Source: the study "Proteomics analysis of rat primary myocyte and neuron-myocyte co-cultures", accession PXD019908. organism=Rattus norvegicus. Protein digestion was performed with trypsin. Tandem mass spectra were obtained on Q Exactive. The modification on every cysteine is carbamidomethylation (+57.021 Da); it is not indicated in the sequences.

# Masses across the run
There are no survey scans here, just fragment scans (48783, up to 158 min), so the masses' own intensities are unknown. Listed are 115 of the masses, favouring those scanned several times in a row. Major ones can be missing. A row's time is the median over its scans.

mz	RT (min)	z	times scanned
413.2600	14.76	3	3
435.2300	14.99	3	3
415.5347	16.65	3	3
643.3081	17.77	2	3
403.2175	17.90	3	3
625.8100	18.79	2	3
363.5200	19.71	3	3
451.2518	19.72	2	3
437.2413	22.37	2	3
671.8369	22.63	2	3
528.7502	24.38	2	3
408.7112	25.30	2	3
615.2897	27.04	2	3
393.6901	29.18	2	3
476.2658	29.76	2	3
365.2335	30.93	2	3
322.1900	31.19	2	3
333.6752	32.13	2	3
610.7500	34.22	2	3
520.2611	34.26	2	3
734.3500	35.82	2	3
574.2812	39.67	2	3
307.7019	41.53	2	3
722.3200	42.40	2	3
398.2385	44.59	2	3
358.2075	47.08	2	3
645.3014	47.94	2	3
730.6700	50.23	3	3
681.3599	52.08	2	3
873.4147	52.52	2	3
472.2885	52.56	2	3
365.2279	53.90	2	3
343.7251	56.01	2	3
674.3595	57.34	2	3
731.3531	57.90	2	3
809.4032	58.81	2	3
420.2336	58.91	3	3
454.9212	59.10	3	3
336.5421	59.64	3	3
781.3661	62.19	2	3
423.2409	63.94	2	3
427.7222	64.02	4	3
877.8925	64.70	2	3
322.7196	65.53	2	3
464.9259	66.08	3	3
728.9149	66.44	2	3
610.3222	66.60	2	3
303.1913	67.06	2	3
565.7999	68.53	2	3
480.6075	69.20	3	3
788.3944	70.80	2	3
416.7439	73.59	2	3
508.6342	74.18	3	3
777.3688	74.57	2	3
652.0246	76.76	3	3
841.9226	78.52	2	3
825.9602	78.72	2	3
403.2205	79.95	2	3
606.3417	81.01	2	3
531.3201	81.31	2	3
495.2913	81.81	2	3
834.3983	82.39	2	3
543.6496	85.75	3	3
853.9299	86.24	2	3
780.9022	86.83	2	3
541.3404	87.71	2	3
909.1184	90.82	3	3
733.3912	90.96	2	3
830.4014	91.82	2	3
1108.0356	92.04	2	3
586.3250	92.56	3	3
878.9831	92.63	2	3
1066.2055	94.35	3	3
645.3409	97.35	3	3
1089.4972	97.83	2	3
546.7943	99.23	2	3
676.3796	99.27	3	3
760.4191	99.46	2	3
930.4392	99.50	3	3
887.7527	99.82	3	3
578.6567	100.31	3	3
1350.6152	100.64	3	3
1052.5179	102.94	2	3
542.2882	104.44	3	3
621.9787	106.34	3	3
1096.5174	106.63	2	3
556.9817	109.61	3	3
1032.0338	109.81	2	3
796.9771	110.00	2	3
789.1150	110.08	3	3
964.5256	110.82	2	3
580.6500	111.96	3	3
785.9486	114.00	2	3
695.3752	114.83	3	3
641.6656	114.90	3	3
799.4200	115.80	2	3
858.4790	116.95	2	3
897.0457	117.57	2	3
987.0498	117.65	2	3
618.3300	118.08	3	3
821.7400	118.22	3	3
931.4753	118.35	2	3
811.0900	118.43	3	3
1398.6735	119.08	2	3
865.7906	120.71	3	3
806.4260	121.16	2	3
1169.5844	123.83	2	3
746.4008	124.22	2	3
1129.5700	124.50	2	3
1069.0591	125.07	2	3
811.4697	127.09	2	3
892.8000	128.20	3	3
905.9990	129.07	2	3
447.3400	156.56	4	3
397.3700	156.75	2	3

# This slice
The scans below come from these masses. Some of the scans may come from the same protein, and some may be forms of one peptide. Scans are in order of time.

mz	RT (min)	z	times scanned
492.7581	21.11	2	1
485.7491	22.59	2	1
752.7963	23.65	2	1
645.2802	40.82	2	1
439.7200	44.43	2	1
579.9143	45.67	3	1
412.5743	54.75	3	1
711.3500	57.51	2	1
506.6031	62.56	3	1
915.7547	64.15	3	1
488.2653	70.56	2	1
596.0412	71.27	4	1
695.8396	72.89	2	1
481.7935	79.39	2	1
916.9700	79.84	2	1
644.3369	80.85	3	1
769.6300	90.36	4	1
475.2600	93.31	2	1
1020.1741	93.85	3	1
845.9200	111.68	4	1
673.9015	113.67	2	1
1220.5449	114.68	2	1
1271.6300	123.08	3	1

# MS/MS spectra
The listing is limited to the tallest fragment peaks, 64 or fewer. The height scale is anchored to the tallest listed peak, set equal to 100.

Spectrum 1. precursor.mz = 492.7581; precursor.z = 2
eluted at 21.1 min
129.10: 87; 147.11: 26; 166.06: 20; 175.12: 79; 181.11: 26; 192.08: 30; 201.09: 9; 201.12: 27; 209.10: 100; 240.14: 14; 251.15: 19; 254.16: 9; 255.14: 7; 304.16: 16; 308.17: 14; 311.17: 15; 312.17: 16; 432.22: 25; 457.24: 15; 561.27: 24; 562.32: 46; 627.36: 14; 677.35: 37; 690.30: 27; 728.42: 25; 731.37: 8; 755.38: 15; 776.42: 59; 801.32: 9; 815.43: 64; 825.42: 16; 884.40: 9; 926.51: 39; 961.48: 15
Peak labels: 175.12 is y1 +R, 312.17 is y2 +H, 562.32 is y4 +HL, 677.35 is y5 +D, 776.42 is y6 +V, 457.24 is y7++ +H, 209.10 is b2 +AH, 308.17 is b3 +V, 181.11 is a2
Hits:
* AHVDHLHR, probability 99%

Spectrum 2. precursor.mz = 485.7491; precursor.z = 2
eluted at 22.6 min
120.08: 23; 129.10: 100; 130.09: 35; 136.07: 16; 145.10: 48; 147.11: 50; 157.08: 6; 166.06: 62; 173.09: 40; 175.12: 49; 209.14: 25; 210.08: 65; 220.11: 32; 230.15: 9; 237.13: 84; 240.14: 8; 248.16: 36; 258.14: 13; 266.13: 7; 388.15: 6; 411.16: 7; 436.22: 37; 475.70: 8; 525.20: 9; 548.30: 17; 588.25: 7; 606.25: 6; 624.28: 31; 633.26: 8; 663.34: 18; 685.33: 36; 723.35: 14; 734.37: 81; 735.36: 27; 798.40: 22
Peak labels: 147.11 is y1 +K, 248.16 is y2 +T, 548.30 is y5 +SNV, 663.34 is y6 +D, 734.37 is y7 +A, 436.22 is y8++ +H, 237.13 is b2 +VH, 624.28 is b6, 723.35 is b7 +V, 129.10 is y1-H2O, 130.09 is y1-NH3, 230.15 is y2-H2O, 606.25 is b6-H2O, 209.14 is a2, 388.15 is int. ADSN, 411.16 is int. HADS
Hits:
* VHADSNVTK, probability 99%

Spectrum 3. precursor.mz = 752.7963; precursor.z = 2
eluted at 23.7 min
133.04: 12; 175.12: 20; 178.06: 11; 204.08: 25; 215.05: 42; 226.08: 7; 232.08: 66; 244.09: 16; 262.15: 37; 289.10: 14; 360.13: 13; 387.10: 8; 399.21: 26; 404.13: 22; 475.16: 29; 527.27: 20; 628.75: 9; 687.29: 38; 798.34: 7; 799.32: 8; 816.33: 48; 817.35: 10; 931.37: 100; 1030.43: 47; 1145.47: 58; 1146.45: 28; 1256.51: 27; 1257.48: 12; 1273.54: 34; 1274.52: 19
Peak labels: 175.12 is y1 +R, 262.15 is y2 +S, 399.21 is y3 +H, 527.27 is y4 +Q, 687.29 is y5 +C, 816.33 is y6 +E, 931.37 is y7 +D, 1030.43 is y8 +V, 1145.47 is y9 +D, 1273.54 is y10 +Q, 232.08 is b2 +AC, 360.13 is b3 +Q, 475.16 is b4 +D, 798.34 is y6-H2O, 799.32 is y6-NH3, 1256.51 is y10-NH3, 628.75 is y10-NH3++, 204.08 is a2, 244.09 is int. QD, 289.10 is int. CQ, 133.04 is immonium C(cam)
Hits:
* ACQDVDECQHSR, probability 99%

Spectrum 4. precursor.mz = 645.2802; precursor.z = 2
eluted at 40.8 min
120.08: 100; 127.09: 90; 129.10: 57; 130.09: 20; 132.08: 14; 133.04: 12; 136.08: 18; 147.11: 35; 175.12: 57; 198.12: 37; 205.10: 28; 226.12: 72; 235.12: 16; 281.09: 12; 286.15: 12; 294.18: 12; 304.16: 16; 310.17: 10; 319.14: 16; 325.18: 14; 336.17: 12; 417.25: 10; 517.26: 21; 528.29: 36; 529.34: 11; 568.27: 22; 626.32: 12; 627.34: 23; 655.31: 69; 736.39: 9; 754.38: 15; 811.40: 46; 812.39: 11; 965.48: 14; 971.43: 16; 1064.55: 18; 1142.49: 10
Peak labels: 147.11 is y1 +K, 310.17 is y2 +Y, 568.27 is y5 +GSN, 655.31 is y6 +S, 754.38 is y7 +V, 811.40 is y8 +G, 971.43 is y9 +C, 1142.49 is y11 +GN, 205.10 is b2 +FG, 319.14 is b3 +N, 129.10 is y1-H2O, 130.09 is y1-NH3, 120.08 is immonium F, 133.04 is immonium C(cam), 136.08 is immonium Y
Hits:
* FGNCGVSGSNYK, probability 99%

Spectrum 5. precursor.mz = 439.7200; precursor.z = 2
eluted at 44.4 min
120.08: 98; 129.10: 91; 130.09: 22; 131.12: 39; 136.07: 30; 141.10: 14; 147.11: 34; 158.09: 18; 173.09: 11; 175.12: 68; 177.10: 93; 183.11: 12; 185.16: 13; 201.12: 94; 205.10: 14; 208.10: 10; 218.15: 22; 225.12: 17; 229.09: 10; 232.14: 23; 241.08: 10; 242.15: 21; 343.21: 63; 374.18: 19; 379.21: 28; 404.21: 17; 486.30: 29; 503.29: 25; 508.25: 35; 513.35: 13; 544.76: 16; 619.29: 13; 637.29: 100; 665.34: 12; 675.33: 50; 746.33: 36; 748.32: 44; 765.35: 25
Peak labels: 175.12 is y1 +R, 232.14 is y2 +G, 379.21 is y3 +F, 508.25 is y4 +E, 637.29 is y5 +E, 765.35 is y6 +Q, 242.15 is b2 +LQ, 158.09 is y1-NH3, 619.29 is y5-H2O, 748.32 is y6-NH3, 374.18 is y6-H2O++, 225.12 is b2-NH3, 120.08 is immonium F
Hits:
* LQEEFGR, probability 99%

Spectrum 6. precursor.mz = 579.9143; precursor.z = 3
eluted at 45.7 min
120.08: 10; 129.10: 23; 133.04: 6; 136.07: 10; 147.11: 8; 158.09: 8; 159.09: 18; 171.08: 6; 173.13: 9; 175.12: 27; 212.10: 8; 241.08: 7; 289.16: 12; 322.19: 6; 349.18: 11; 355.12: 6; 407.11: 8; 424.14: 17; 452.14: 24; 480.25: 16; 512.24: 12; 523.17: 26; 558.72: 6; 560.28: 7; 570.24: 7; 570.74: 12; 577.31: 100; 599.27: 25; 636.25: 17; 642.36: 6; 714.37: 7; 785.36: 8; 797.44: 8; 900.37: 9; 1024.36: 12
Peak labels: 175.12 is y1 +R, 322.19 is y2 +F, 480.25 is y4 +GT, 577.31 is y5 +P, 289.16 is y5++, 714.37 is y6 +H, 452.14 is b4, 523.17 is b5 +A, 636.25 is b6 +I, 1024.36 is b9 +CNN, 158.09 is y1-NH3, 560.28 is y5-NH3, 599.27 is y10-H2O++, 133.04 is a1, 424.14 is a4, 120.08 is immonium F
Hits:
* CGN(-nh3)HAICNNHPGTFR, probability 70%

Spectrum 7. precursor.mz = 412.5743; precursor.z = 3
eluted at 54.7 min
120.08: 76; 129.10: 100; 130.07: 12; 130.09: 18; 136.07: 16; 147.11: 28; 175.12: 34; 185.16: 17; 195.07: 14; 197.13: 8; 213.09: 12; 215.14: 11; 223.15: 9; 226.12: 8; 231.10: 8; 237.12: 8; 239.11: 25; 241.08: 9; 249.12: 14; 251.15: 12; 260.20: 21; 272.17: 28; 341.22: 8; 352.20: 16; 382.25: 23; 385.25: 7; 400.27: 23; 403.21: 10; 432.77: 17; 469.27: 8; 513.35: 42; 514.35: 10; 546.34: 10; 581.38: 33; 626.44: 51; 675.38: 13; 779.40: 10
Peak labels: 175.12 is y1 +R, 272.17 is y2 +P, 400.27 is y3 +K, 513.35 is y4 +I, 626.44 is y5 +L, 382.25 is y6++ +H, 432.77 is y7++ +T, 241.08 is b2-H2O, 231.10 is a2, 352.20 is int. LTH
Hits:
* EELTHLIKPR, probability 99%

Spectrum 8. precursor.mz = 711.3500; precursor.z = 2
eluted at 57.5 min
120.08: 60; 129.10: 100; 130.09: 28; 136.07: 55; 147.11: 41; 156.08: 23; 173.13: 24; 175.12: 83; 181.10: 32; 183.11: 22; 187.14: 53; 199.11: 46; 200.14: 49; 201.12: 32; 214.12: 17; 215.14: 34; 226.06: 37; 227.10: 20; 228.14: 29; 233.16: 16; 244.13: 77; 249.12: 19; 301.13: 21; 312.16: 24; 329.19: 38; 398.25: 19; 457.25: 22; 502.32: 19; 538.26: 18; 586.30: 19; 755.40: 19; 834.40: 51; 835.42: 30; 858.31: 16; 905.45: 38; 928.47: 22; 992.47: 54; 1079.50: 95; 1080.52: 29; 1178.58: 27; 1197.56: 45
Peak labels: 175.12 is y1 +R, 329.19 is y3 +PG, 457.25 is y4 +Q, 586.30 is y5 +E, 834.40 is y7 +TF, 905.45 is y8 +A, 992.47 is y9 +S, 1079.50 is y10 +S, 1178.58 is y11 +V, 244.13 is b3 +SGV, 312.16 is y3-NH3, 120.08 is immonium F
Hits:
* SGVVSSATFEQPGR, probability 99%

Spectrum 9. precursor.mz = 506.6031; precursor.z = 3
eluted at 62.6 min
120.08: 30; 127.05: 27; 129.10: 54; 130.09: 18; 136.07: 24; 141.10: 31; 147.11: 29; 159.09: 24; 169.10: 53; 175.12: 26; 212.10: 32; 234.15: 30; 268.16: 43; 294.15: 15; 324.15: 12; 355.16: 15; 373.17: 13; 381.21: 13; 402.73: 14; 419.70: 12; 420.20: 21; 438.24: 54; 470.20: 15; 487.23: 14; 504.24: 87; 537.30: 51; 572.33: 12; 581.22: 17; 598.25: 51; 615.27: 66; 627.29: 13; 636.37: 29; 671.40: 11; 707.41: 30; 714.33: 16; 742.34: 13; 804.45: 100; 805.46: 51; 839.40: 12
Peak labels: 147.11 is y1 +K, 234.15 is y2 +S, 381.21 is y3 +F, 438.24 is y4 +G, 537.30 is y5 +V, 636.37 is y6 +V, 707.41 is y7 +A, 804.45 is y8 +P, 402.73 is y8++, 373.17 is b3 +KDE, 615.27 is b5 +NQ, 714.33 is b6 +V, 129.10 is y1-H2O, 130.09 is y1-NH3, 355.16 is b3-H2O, 470.20 is b4-NH3, 598.25 is b5-NH3, 141.10 is int. PA-CO, 169.10 is int. PA, 268.16 is int. VPA, 120.08 is immonium F
Hits:
* KDENQVPAVVGFSK, probability 99%

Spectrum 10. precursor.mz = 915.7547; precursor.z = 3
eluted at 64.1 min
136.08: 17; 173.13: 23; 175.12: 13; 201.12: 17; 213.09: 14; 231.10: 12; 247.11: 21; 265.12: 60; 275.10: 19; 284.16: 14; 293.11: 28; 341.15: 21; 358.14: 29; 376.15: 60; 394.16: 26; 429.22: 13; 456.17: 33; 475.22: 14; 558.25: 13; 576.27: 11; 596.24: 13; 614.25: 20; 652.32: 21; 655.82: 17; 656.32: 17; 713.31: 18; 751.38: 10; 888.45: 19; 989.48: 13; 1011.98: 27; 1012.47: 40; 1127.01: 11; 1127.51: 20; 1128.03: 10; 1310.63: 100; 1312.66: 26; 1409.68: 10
Peak labels: 175.12 is y1 +R, 652.32 is y4 +YQW, 751.38 is y5 +V, 888.45 is y6 +H, 989.48 is y7 +T, 1310.63 is y10 +PSH, 655.82 is y10++, 1409.68 is y11 +V, 1011.98 is y17++, 1127.01 is y19++ +TE, 293.11 is b2 +EY, 394.16 is b3 +T, 275.10 is b2-H2O, 376.15 is b3-H2O, 475.22 is b4-H2O, 576.27 is b5-H2O, 265.12 is a2, 173.13 is int. TV-CO, 201.12 is int. TV, 213.09 is int. PD, 231.10 is int. TE, 284.16 is int. VPS, 456.17 is int. PDQD, 136.08 is immonium Y, 1127.51 is y19++ isotope
Hits:
* EYTVTEPDQDSAVPSHTHVYQWR, probability 99%

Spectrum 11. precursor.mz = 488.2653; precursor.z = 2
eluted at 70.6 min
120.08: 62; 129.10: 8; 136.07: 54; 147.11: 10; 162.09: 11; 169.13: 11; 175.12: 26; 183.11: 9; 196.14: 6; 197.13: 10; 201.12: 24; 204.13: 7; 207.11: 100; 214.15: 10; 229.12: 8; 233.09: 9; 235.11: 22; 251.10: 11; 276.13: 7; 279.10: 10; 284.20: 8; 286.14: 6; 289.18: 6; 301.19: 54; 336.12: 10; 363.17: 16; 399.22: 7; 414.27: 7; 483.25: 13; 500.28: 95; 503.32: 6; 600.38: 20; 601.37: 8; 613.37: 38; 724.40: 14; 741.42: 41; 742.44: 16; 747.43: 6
Peak labels: 175.12 is y1 +R, 500.28 is y4 +PVE, 613.37 is y5 +L, 741.42 is y6 +Q, 235.11 is b2 +SF, 363.17 is b3 +Q, 483.25 is y4-NH3, 724.40 is y6-NH3, 207.11 is a2, 169.13 is int. PV-CO, 197.13 is int. PV, 201.12 is int. VE-CO, 229.12 is int. VE, 276.13 is int. FQ, 120.08 is immonium F
Hits:
* SFQLPVER, probability 99%

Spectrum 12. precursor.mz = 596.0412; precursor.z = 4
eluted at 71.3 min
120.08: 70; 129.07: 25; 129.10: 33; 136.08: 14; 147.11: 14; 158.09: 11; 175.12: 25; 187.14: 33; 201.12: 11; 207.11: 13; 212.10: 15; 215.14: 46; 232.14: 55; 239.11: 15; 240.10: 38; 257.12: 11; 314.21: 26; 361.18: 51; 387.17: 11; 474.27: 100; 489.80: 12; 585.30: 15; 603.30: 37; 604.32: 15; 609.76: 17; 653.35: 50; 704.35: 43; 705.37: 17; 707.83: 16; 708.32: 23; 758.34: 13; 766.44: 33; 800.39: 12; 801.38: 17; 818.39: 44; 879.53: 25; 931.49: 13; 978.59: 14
Peak labels: 175.12 is y1 +R, 232.14 is y2 +G, 361.18 is y3 +E, 474.27 is y4 +L, 603.30 is y5 +E, 704.35 is y6 +T, 818.39 is y7 +N, 931.49 is y8 +I, 257.12 is b2 +QQ, 158.09 is y1-NH3, 585.30 is y5-H2O, 800.39 is y7-H2O, 239.11 is b2-H2O, 240.10 is b2-NH3, 387.17 is b3-NH3, 758.34 is b7-H2O, 609.76 is b11-H2O++, 187.14 is int. LT-CO, 215.14 is int. LT, 120.08 is immonium F
Hits:
* QQFSGIDEHGHLTINTELEGR, probability 90%

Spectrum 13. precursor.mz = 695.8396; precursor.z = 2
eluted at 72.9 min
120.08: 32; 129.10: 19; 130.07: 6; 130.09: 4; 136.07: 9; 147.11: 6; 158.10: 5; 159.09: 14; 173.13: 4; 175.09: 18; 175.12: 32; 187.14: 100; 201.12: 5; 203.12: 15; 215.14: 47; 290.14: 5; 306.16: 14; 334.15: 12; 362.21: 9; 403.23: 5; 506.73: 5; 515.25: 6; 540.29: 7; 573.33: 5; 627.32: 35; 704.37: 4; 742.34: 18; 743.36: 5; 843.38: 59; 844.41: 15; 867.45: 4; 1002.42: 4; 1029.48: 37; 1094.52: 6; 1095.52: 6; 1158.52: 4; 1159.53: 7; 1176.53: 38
Peak labels: 175.12 is y1 +R, 290.14 is y2 +D, 403.23 is y3 +L, 540.29 is y4 +H, 627.32 is y5 +S, 742.34 is y6 +D, 843.38 is y7 +T, 1029.48 is y8 +W, 515.25 is y8++, 1176.53 is y9 +F, 215.14 is b2 +TI, 362.21 is b3 +F, 506.73 is y8-NH3++, 1158.52 is y9-H2O, 1159.53 is y9-NH3, 187.14 is a2, 306.16 is int. FW-CO, 334.15 is int. FW, 120.08 is immonium F, 159.09 is immonium W
Hits:
* TIFWTDSHLDR, probability 99%

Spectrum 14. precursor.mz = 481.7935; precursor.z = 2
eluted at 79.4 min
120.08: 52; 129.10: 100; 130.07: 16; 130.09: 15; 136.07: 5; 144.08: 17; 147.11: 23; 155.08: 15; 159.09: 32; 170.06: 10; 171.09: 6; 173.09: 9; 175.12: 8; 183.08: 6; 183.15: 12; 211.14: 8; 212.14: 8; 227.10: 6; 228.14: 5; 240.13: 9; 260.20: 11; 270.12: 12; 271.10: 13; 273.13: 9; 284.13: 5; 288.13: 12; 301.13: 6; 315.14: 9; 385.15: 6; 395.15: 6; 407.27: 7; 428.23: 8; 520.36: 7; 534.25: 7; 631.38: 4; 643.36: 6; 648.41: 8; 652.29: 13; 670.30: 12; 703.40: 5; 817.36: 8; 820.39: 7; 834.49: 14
Peak labels: 147.11 is y1 +K, 260.20 is y2 +L, 407.27 is y3 +F, 520.36 is y4 +L, 648.41 is y5 +Q, 834.49 is y6 +W, 703.40 is b5, 129.10 is y1-H2O, 130.09 is y1-NH3, 631.38 is y5-NH3, 428.23 is int. WQL, 120.08 is immonium F, 159.09 is immonium W
Hits:
* KWQLFLK, probability 99%

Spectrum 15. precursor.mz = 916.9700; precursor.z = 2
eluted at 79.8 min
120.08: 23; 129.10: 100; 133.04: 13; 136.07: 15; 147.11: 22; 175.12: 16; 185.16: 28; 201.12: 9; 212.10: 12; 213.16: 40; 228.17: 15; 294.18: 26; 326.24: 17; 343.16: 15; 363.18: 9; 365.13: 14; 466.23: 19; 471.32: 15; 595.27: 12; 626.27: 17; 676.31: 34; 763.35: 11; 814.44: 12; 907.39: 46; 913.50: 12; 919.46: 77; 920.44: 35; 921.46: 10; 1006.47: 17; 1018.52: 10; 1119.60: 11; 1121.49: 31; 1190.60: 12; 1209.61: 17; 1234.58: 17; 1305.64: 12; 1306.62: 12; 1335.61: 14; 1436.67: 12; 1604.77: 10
Peak labels: 147.11 is y1 +K, 363.18 is y3 +SE, 676.31 is y6 +PSE, 763.35 is y7 +S, 907.39 is y9 +GS, 1006.47 is y10 +V, 1121.49 is y11 +D, 1234.58 is y12 +L, 1335.61 is y13 +T, 1436.67 is y14 +T, 213.16 is b2 +LV, 326.24 is b3 +L, 129.10 is y1-H2O, 185.16 is a2
Hits:
* LVLATTLDVGSSPSESEK, probability 90%

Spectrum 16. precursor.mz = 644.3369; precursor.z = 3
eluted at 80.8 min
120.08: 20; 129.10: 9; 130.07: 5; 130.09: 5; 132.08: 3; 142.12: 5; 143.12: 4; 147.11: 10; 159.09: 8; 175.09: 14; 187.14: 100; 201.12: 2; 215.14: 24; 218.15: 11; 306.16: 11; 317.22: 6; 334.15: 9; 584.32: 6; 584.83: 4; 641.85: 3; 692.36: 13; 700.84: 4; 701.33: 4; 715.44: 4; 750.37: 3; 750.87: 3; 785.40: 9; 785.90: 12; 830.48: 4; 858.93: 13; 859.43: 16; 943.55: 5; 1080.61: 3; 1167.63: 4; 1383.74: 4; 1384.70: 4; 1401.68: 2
Against scan 13, this peptide measures about 540.32 Da heavier. Shared peaks include that scan's b2. Shifted by that mass: scan 13's y1 to 715.44 (y6 here), y2 to 830.48 (y7 here), y3 to 943.55 (y8 here), y4 to 1080.61 (y9 here), y5 to 1167.63 (y10 here).
Peak labels: 147.11 is y1 +K, 218.15 is y2 +A, 317.22 is y3 +V, 715.44 is y6 +RIE, 830.48 is y7 +D, 943.55 is y8 +L, 1080.61 is y9 +H, 1167.63 is y10 +S, 584.32 is y10++, 1383.74 is y12 +TD, 692.36 is y12++, 785.40 is y13++ +W, 858.93 is y14++ +F, 215.14 is b2 +TI, 129.10 is y1-H2O, 130.09 is y1-NH3, 201.12 is y2-NH3, 187.14 is a2, 334.15 is int. FW, 120.08 is immonium F, 159.09 is immonium W, 785.90 is y13++ isotope, 859.43 is y14++ isotope
Hits:
* TIFWTDSHLDRIEVAK, probability 99%

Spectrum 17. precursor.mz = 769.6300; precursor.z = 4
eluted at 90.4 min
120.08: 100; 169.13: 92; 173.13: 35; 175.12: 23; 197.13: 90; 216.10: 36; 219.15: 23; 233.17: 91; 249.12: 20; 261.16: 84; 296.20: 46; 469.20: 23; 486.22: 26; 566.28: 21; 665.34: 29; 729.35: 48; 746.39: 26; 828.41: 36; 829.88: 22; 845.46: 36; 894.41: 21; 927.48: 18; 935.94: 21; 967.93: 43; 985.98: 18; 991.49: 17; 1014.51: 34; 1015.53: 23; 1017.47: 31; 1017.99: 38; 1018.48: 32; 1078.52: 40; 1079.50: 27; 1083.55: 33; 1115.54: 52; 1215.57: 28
Peak labels: 175.12 is y1 +R, 729.35 is y6, 828.41 is y7 +V, 991.49 is y8 +Y, 1078.52 is y9 +S, 1215.57 is y10 +H, 829.88 is y14++, 894.41 is y15++ +E, 967.93 is y16++ +F, 1017.47 is y17++ +V, 1115.54 is y19++ +PV, 261.16 is b2 +IF, 746.39 is b7, 845.46 is b8 +V, 927.48 is y8-CH4SO, 1014.51 is y9-CH4SO, 935.94 is y16-CH4SO++, 233.17 is a2, 169.13 is int. VP-CO, 197.13 is int. VP, 216.10 is int. SQ, 296.20 is int. VPV, 120.08 is immonium F
Hits:
* IFVGNSQVPVVFENTDLHSYVVM(ox)NHGR with an M+1 precursor, probability 95%

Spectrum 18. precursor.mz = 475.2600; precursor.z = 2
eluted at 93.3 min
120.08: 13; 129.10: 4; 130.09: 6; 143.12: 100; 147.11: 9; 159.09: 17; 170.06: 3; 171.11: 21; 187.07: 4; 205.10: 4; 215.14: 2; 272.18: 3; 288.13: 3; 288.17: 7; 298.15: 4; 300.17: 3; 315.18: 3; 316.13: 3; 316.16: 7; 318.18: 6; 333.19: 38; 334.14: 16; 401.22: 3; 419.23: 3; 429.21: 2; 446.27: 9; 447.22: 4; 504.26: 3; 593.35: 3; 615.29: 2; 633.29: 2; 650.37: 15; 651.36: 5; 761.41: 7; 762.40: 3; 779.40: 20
Peak labels: 147.11 is y1 +K, 333.19 is y2 +W, 446.27 is y3 +L, 593.35 is y4 +F, 650.37 is y5 +G, 779.40 is y6 +E, 171.11 is b2 +GL, 129.10 is y1-H2O, 130.09 is y1-NH3, 315.18 is y2-H2O, 316.16 is y2-NH3, 761.41 is y6-H2O, 143.12 is a2, 187.07 is int. EG, 205.10 is int. GF, 272.18 is int. LW-CO, 300.17 is int. LW, 334.14 is int. EGF, 447.22 is int. LEGF, 120.08 is immonium F, 159.09 is immonium W
Hits:
* GLEGFLWK, probability 99%

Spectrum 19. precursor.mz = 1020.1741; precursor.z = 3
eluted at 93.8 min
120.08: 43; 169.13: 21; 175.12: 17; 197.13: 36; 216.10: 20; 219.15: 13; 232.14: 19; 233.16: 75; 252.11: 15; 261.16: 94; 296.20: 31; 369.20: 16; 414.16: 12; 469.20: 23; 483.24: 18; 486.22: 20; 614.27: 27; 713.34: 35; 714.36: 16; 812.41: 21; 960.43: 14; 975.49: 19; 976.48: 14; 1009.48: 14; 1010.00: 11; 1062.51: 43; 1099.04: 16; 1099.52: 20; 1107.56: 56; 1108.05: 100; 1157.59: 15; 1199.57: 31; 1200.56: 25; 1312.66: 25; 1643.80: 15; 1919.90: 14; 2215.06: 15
Peak labels: 175.12 is y1 +R, 232.14 is y2 +G, 369.20 is y3 +H, 483.24 is y4 +N, 614.27 is y5 +M, 713.34 is y6 +V, 812.41 is y7 +V, 975.49 is y8 +Y, 1062.51 is y9 +S, 1199.57 is y10 +H, 1312.66 is y11 +L, 714.36 is y12++ +D, 1009.48 is y17++, 1107.56 is y19++ +PV, 261.16 is b2 +IF, 1099.04 is y19-NH3++, 233.16 is a2, 169.13 is int. VP-CO, 197.13 is int. VP, 216.10 is int. SQ, 252.11 is int. NH, 296.20 is int. VPV, 120.08 is immonium F
Hits:
* IFVGNSQVPVVFENTDLHSYVVMNHGR, probability 99%

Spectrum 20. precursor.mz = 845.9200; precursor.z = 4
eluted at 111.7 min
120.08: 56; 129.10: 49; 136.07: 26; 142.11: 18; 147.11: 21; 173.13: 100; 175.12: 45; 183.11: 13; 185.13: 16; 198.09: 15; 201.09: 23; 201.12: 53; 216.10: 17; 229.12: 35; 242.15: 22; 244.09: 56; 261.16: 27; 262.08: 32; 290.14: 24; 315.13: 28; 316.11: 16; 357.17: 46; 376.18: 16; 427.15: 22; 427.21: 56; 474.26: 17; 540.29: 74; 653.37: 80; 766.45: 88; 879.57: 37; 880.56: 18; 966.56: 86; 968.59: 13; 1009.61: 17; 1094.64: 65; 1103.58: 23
Peak labels: 175.12 is y1 +R, 290.14 is y2 +D, 427.21 is y3 +H, 540.29 is y4 +L, 653.37 is y5 +L, 766.45 is y6 +L, 966.56 is y8 +SL, 1094.64 is y9 +Q, 229.12 is b2 +ID, 357.17 is b3 +Q, 201.12 is a2, 185.13 is int. AL, 198.09 is int. QS-H2O, 201.09 is int. AE, 216.10 is int. QS, 242.15 is int. LQ, 244.09 is int. DQ, 316.11 is int. AED, 376.18 is int. DFL, 120.08 is immonium F
Hits:
* IDQAEDFLQNPHEFESAEALQSLLLLHDR with an M+2 precursor, probability 80%
* IDQAEDFLQN(deam)PHEFESAEALQSLLLLHDR with an M+1 precursor, probability 5%

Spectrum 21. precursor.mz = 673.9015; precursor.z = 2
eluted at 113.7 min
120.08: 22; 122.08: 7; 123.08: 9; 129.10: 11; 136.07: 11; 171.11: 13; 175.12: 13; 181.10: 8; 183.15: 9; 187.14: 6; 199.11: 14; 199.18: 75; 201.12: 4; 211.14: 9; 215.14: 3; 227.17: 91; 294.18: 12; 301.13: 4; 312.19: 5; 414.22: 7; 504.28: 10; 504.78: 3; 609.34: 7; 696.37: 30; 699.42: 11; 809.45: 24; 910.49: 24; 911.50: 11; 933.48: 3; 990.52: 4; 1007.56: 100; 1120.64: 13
Peak labels: 175.12 is y1 +R, 609.34 is y5, 696.37 is y6 +S, 809.45 is y7 +L, 910.49 is y8 +T, 1007.56 is y9 +P, 504.28 is y9++, 1120.64 is y10 +L, 227.17 is b2 +IL, 990.52 is y9-NH3, 199.18 is a2, 171.11 is int. PT-CO, 181.10 is int. PT-H2O, 183.15 is int. LP-CO, 187.14 is int. TL-CO, 199.11 is int. PT, 201.12 is int. LS, 211.14 is int. LP, 215.14 is int. TL, 312.19 is int. LPT, 120.08 is immonium F
Hits:
* ILLPTLSSFISR, probability 99%

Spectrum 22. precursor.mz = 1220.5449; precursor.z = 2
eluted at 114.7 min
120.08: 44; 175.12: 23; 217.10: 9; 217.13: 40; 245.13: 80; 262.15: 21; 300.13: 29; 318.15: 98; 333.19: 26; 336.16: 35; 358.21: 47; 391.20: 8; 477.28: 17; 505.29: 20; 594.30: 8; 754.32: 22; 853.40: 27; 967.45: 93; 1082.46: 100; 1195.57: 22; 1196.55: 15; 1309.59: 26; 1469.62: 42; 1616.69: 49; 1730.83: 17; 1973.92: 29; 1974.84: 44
Peak labels: 175.12 is y1 +R, 262.15 is y2 +S, 333.19 is y3 +A, 594.30 is y5 +NF, 754.32 is y6 +C, 853.40 is y7 +V, 967.45 is y8 +N, 1082.46 is y9 +D, 245.13 is y2-NH3, 358.21 is int. PFL, 120.08 is immonium F
Hits:
* FTTMPFLFCNVDNVCNFASR, probability 90%

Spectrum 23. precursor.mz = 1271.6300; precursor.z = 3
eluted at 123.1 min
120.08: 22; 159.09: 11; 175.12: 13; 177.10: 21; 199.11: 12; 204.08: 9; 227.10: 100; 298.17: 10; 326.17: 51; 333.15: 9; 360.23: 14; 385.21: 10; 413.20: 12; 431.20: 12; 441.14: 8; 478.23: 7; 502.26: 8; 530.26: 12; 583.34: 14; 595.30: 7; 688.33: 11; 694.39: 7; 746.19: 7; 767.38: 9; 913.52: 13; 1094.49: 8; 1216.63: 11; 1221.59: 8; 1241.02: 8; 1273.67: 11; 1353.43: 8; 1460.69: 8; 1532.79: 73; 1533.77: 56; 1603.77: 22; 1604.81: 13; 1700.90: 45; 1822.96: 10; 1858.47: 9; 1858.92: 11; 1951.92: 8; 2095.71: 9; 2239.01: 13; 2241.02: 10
Peak labels: 175.12 is y1 +R, 360.23 is y3 +GK, 1532.79 is y15, 431.20 is b4, 530.26 is b5 +V, 177.10 is a2, 326.17 is int. PEV, 385.21 is int. PTSV, 413.20 is int. PEVS, 583.34 is int. PTSVVV, 120.08 is immonium F, 159.09 is immonium W
Hits:
* GFPEVSFQPTSVVVVTWESMAPYGGPSGSLVEEGKR with an M+2 precursor, probability 60%

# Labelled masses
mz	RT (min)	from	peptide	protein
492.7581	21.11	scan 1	AHVDHLHR	Ccdc141
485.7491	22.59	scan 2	VHADSNVTK	Ccdc141
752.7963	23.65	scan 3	ACQDVDECQHSR	Nid1
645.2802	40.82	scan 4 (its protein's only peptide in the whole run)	FGNCGVSGSNYK	Adam9 (rests on one peptide)
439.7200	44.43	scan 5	LQEEFGR	Ccdc141
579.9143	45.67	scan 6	CGN(-nh3)HAICNNHPGTFR (uncertain)	Nid1, if the peptide is right
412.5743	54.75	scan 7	EELTHLIKPR	Ccdc141
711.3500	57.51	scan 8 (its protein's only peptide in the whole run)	SGVVSSATFEQPGR	Pgs1 (rests on one peptide)
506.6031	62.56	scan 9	KDENQVPAVVGFSK	Nid1
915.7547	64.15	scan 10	EYTVTEPDQDSAVPSHTHVYQWR	Nid1
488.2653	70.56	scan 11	SFQLPVER	Nid1
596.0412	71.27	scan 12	QQFSGIDEHGHLTINTELEGR	Nid1
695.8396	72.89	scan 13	TIFWTDSHLDR	Nid1
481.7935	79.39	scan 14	KWQLFLK	Ccdc141
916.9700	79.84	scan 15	LVLATTLDVGSSPSESEK	Ccdc141
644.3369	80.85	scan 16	TIFWTDSHLDRIEVAK	Nid1
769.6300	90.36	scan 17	IFVGNSQVPVVFENTDLHSYVVM(ox)NHGR with an M+1 precursor	Nid1
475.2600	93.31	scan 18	GLEGFLWK	Nid1
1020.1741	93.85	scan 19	IFVGNSQVPVVFENTDLHSYVVMNHGR	Nid1
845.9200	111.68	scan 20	IDQAEDFLQNPHEFESAEALQSLLLLHDR with an M+2 precursor (uncertain)	Ccdc141
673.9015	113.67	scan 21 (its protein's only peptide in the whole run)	ILLPTLSSFISR	Get1 (rests on one peptide)
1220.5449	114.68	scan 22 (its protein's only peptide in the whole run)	FTTMPFLFCNVDNVCNFASR	Col4a3 (rests on one peptide)
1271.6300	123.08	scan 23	GFPEVSFQPTSVVVVTWESMAPYGGPSGSLVEEGKR with an M+2 precursor (uncertain)	Nid1, if the peptide is right

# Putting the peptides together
- Scans 1, 2, 5, 7, 14, 15 and 20: 7 peptides of Coiled-coil domain-containing protein 141 (Ccdc141, D3ZEY0). These scans cover residues 144-172, 337-343, 479-496, 609-615, 797-806, 835-842 and 1349-1357 of its 1530 residues.
- Scans 3, 9, 10, 11, 12, 13, 16, 17, 18 and 19: 9 peptides of Nidogen 1 (Nid1, F1LM84). These scans cover residues 210-231, 351-358, 441-467, 534-554, 587-609, 798-809 and 1033-1048 of its 1246 residues. Scans 6 and 23 may belong here too.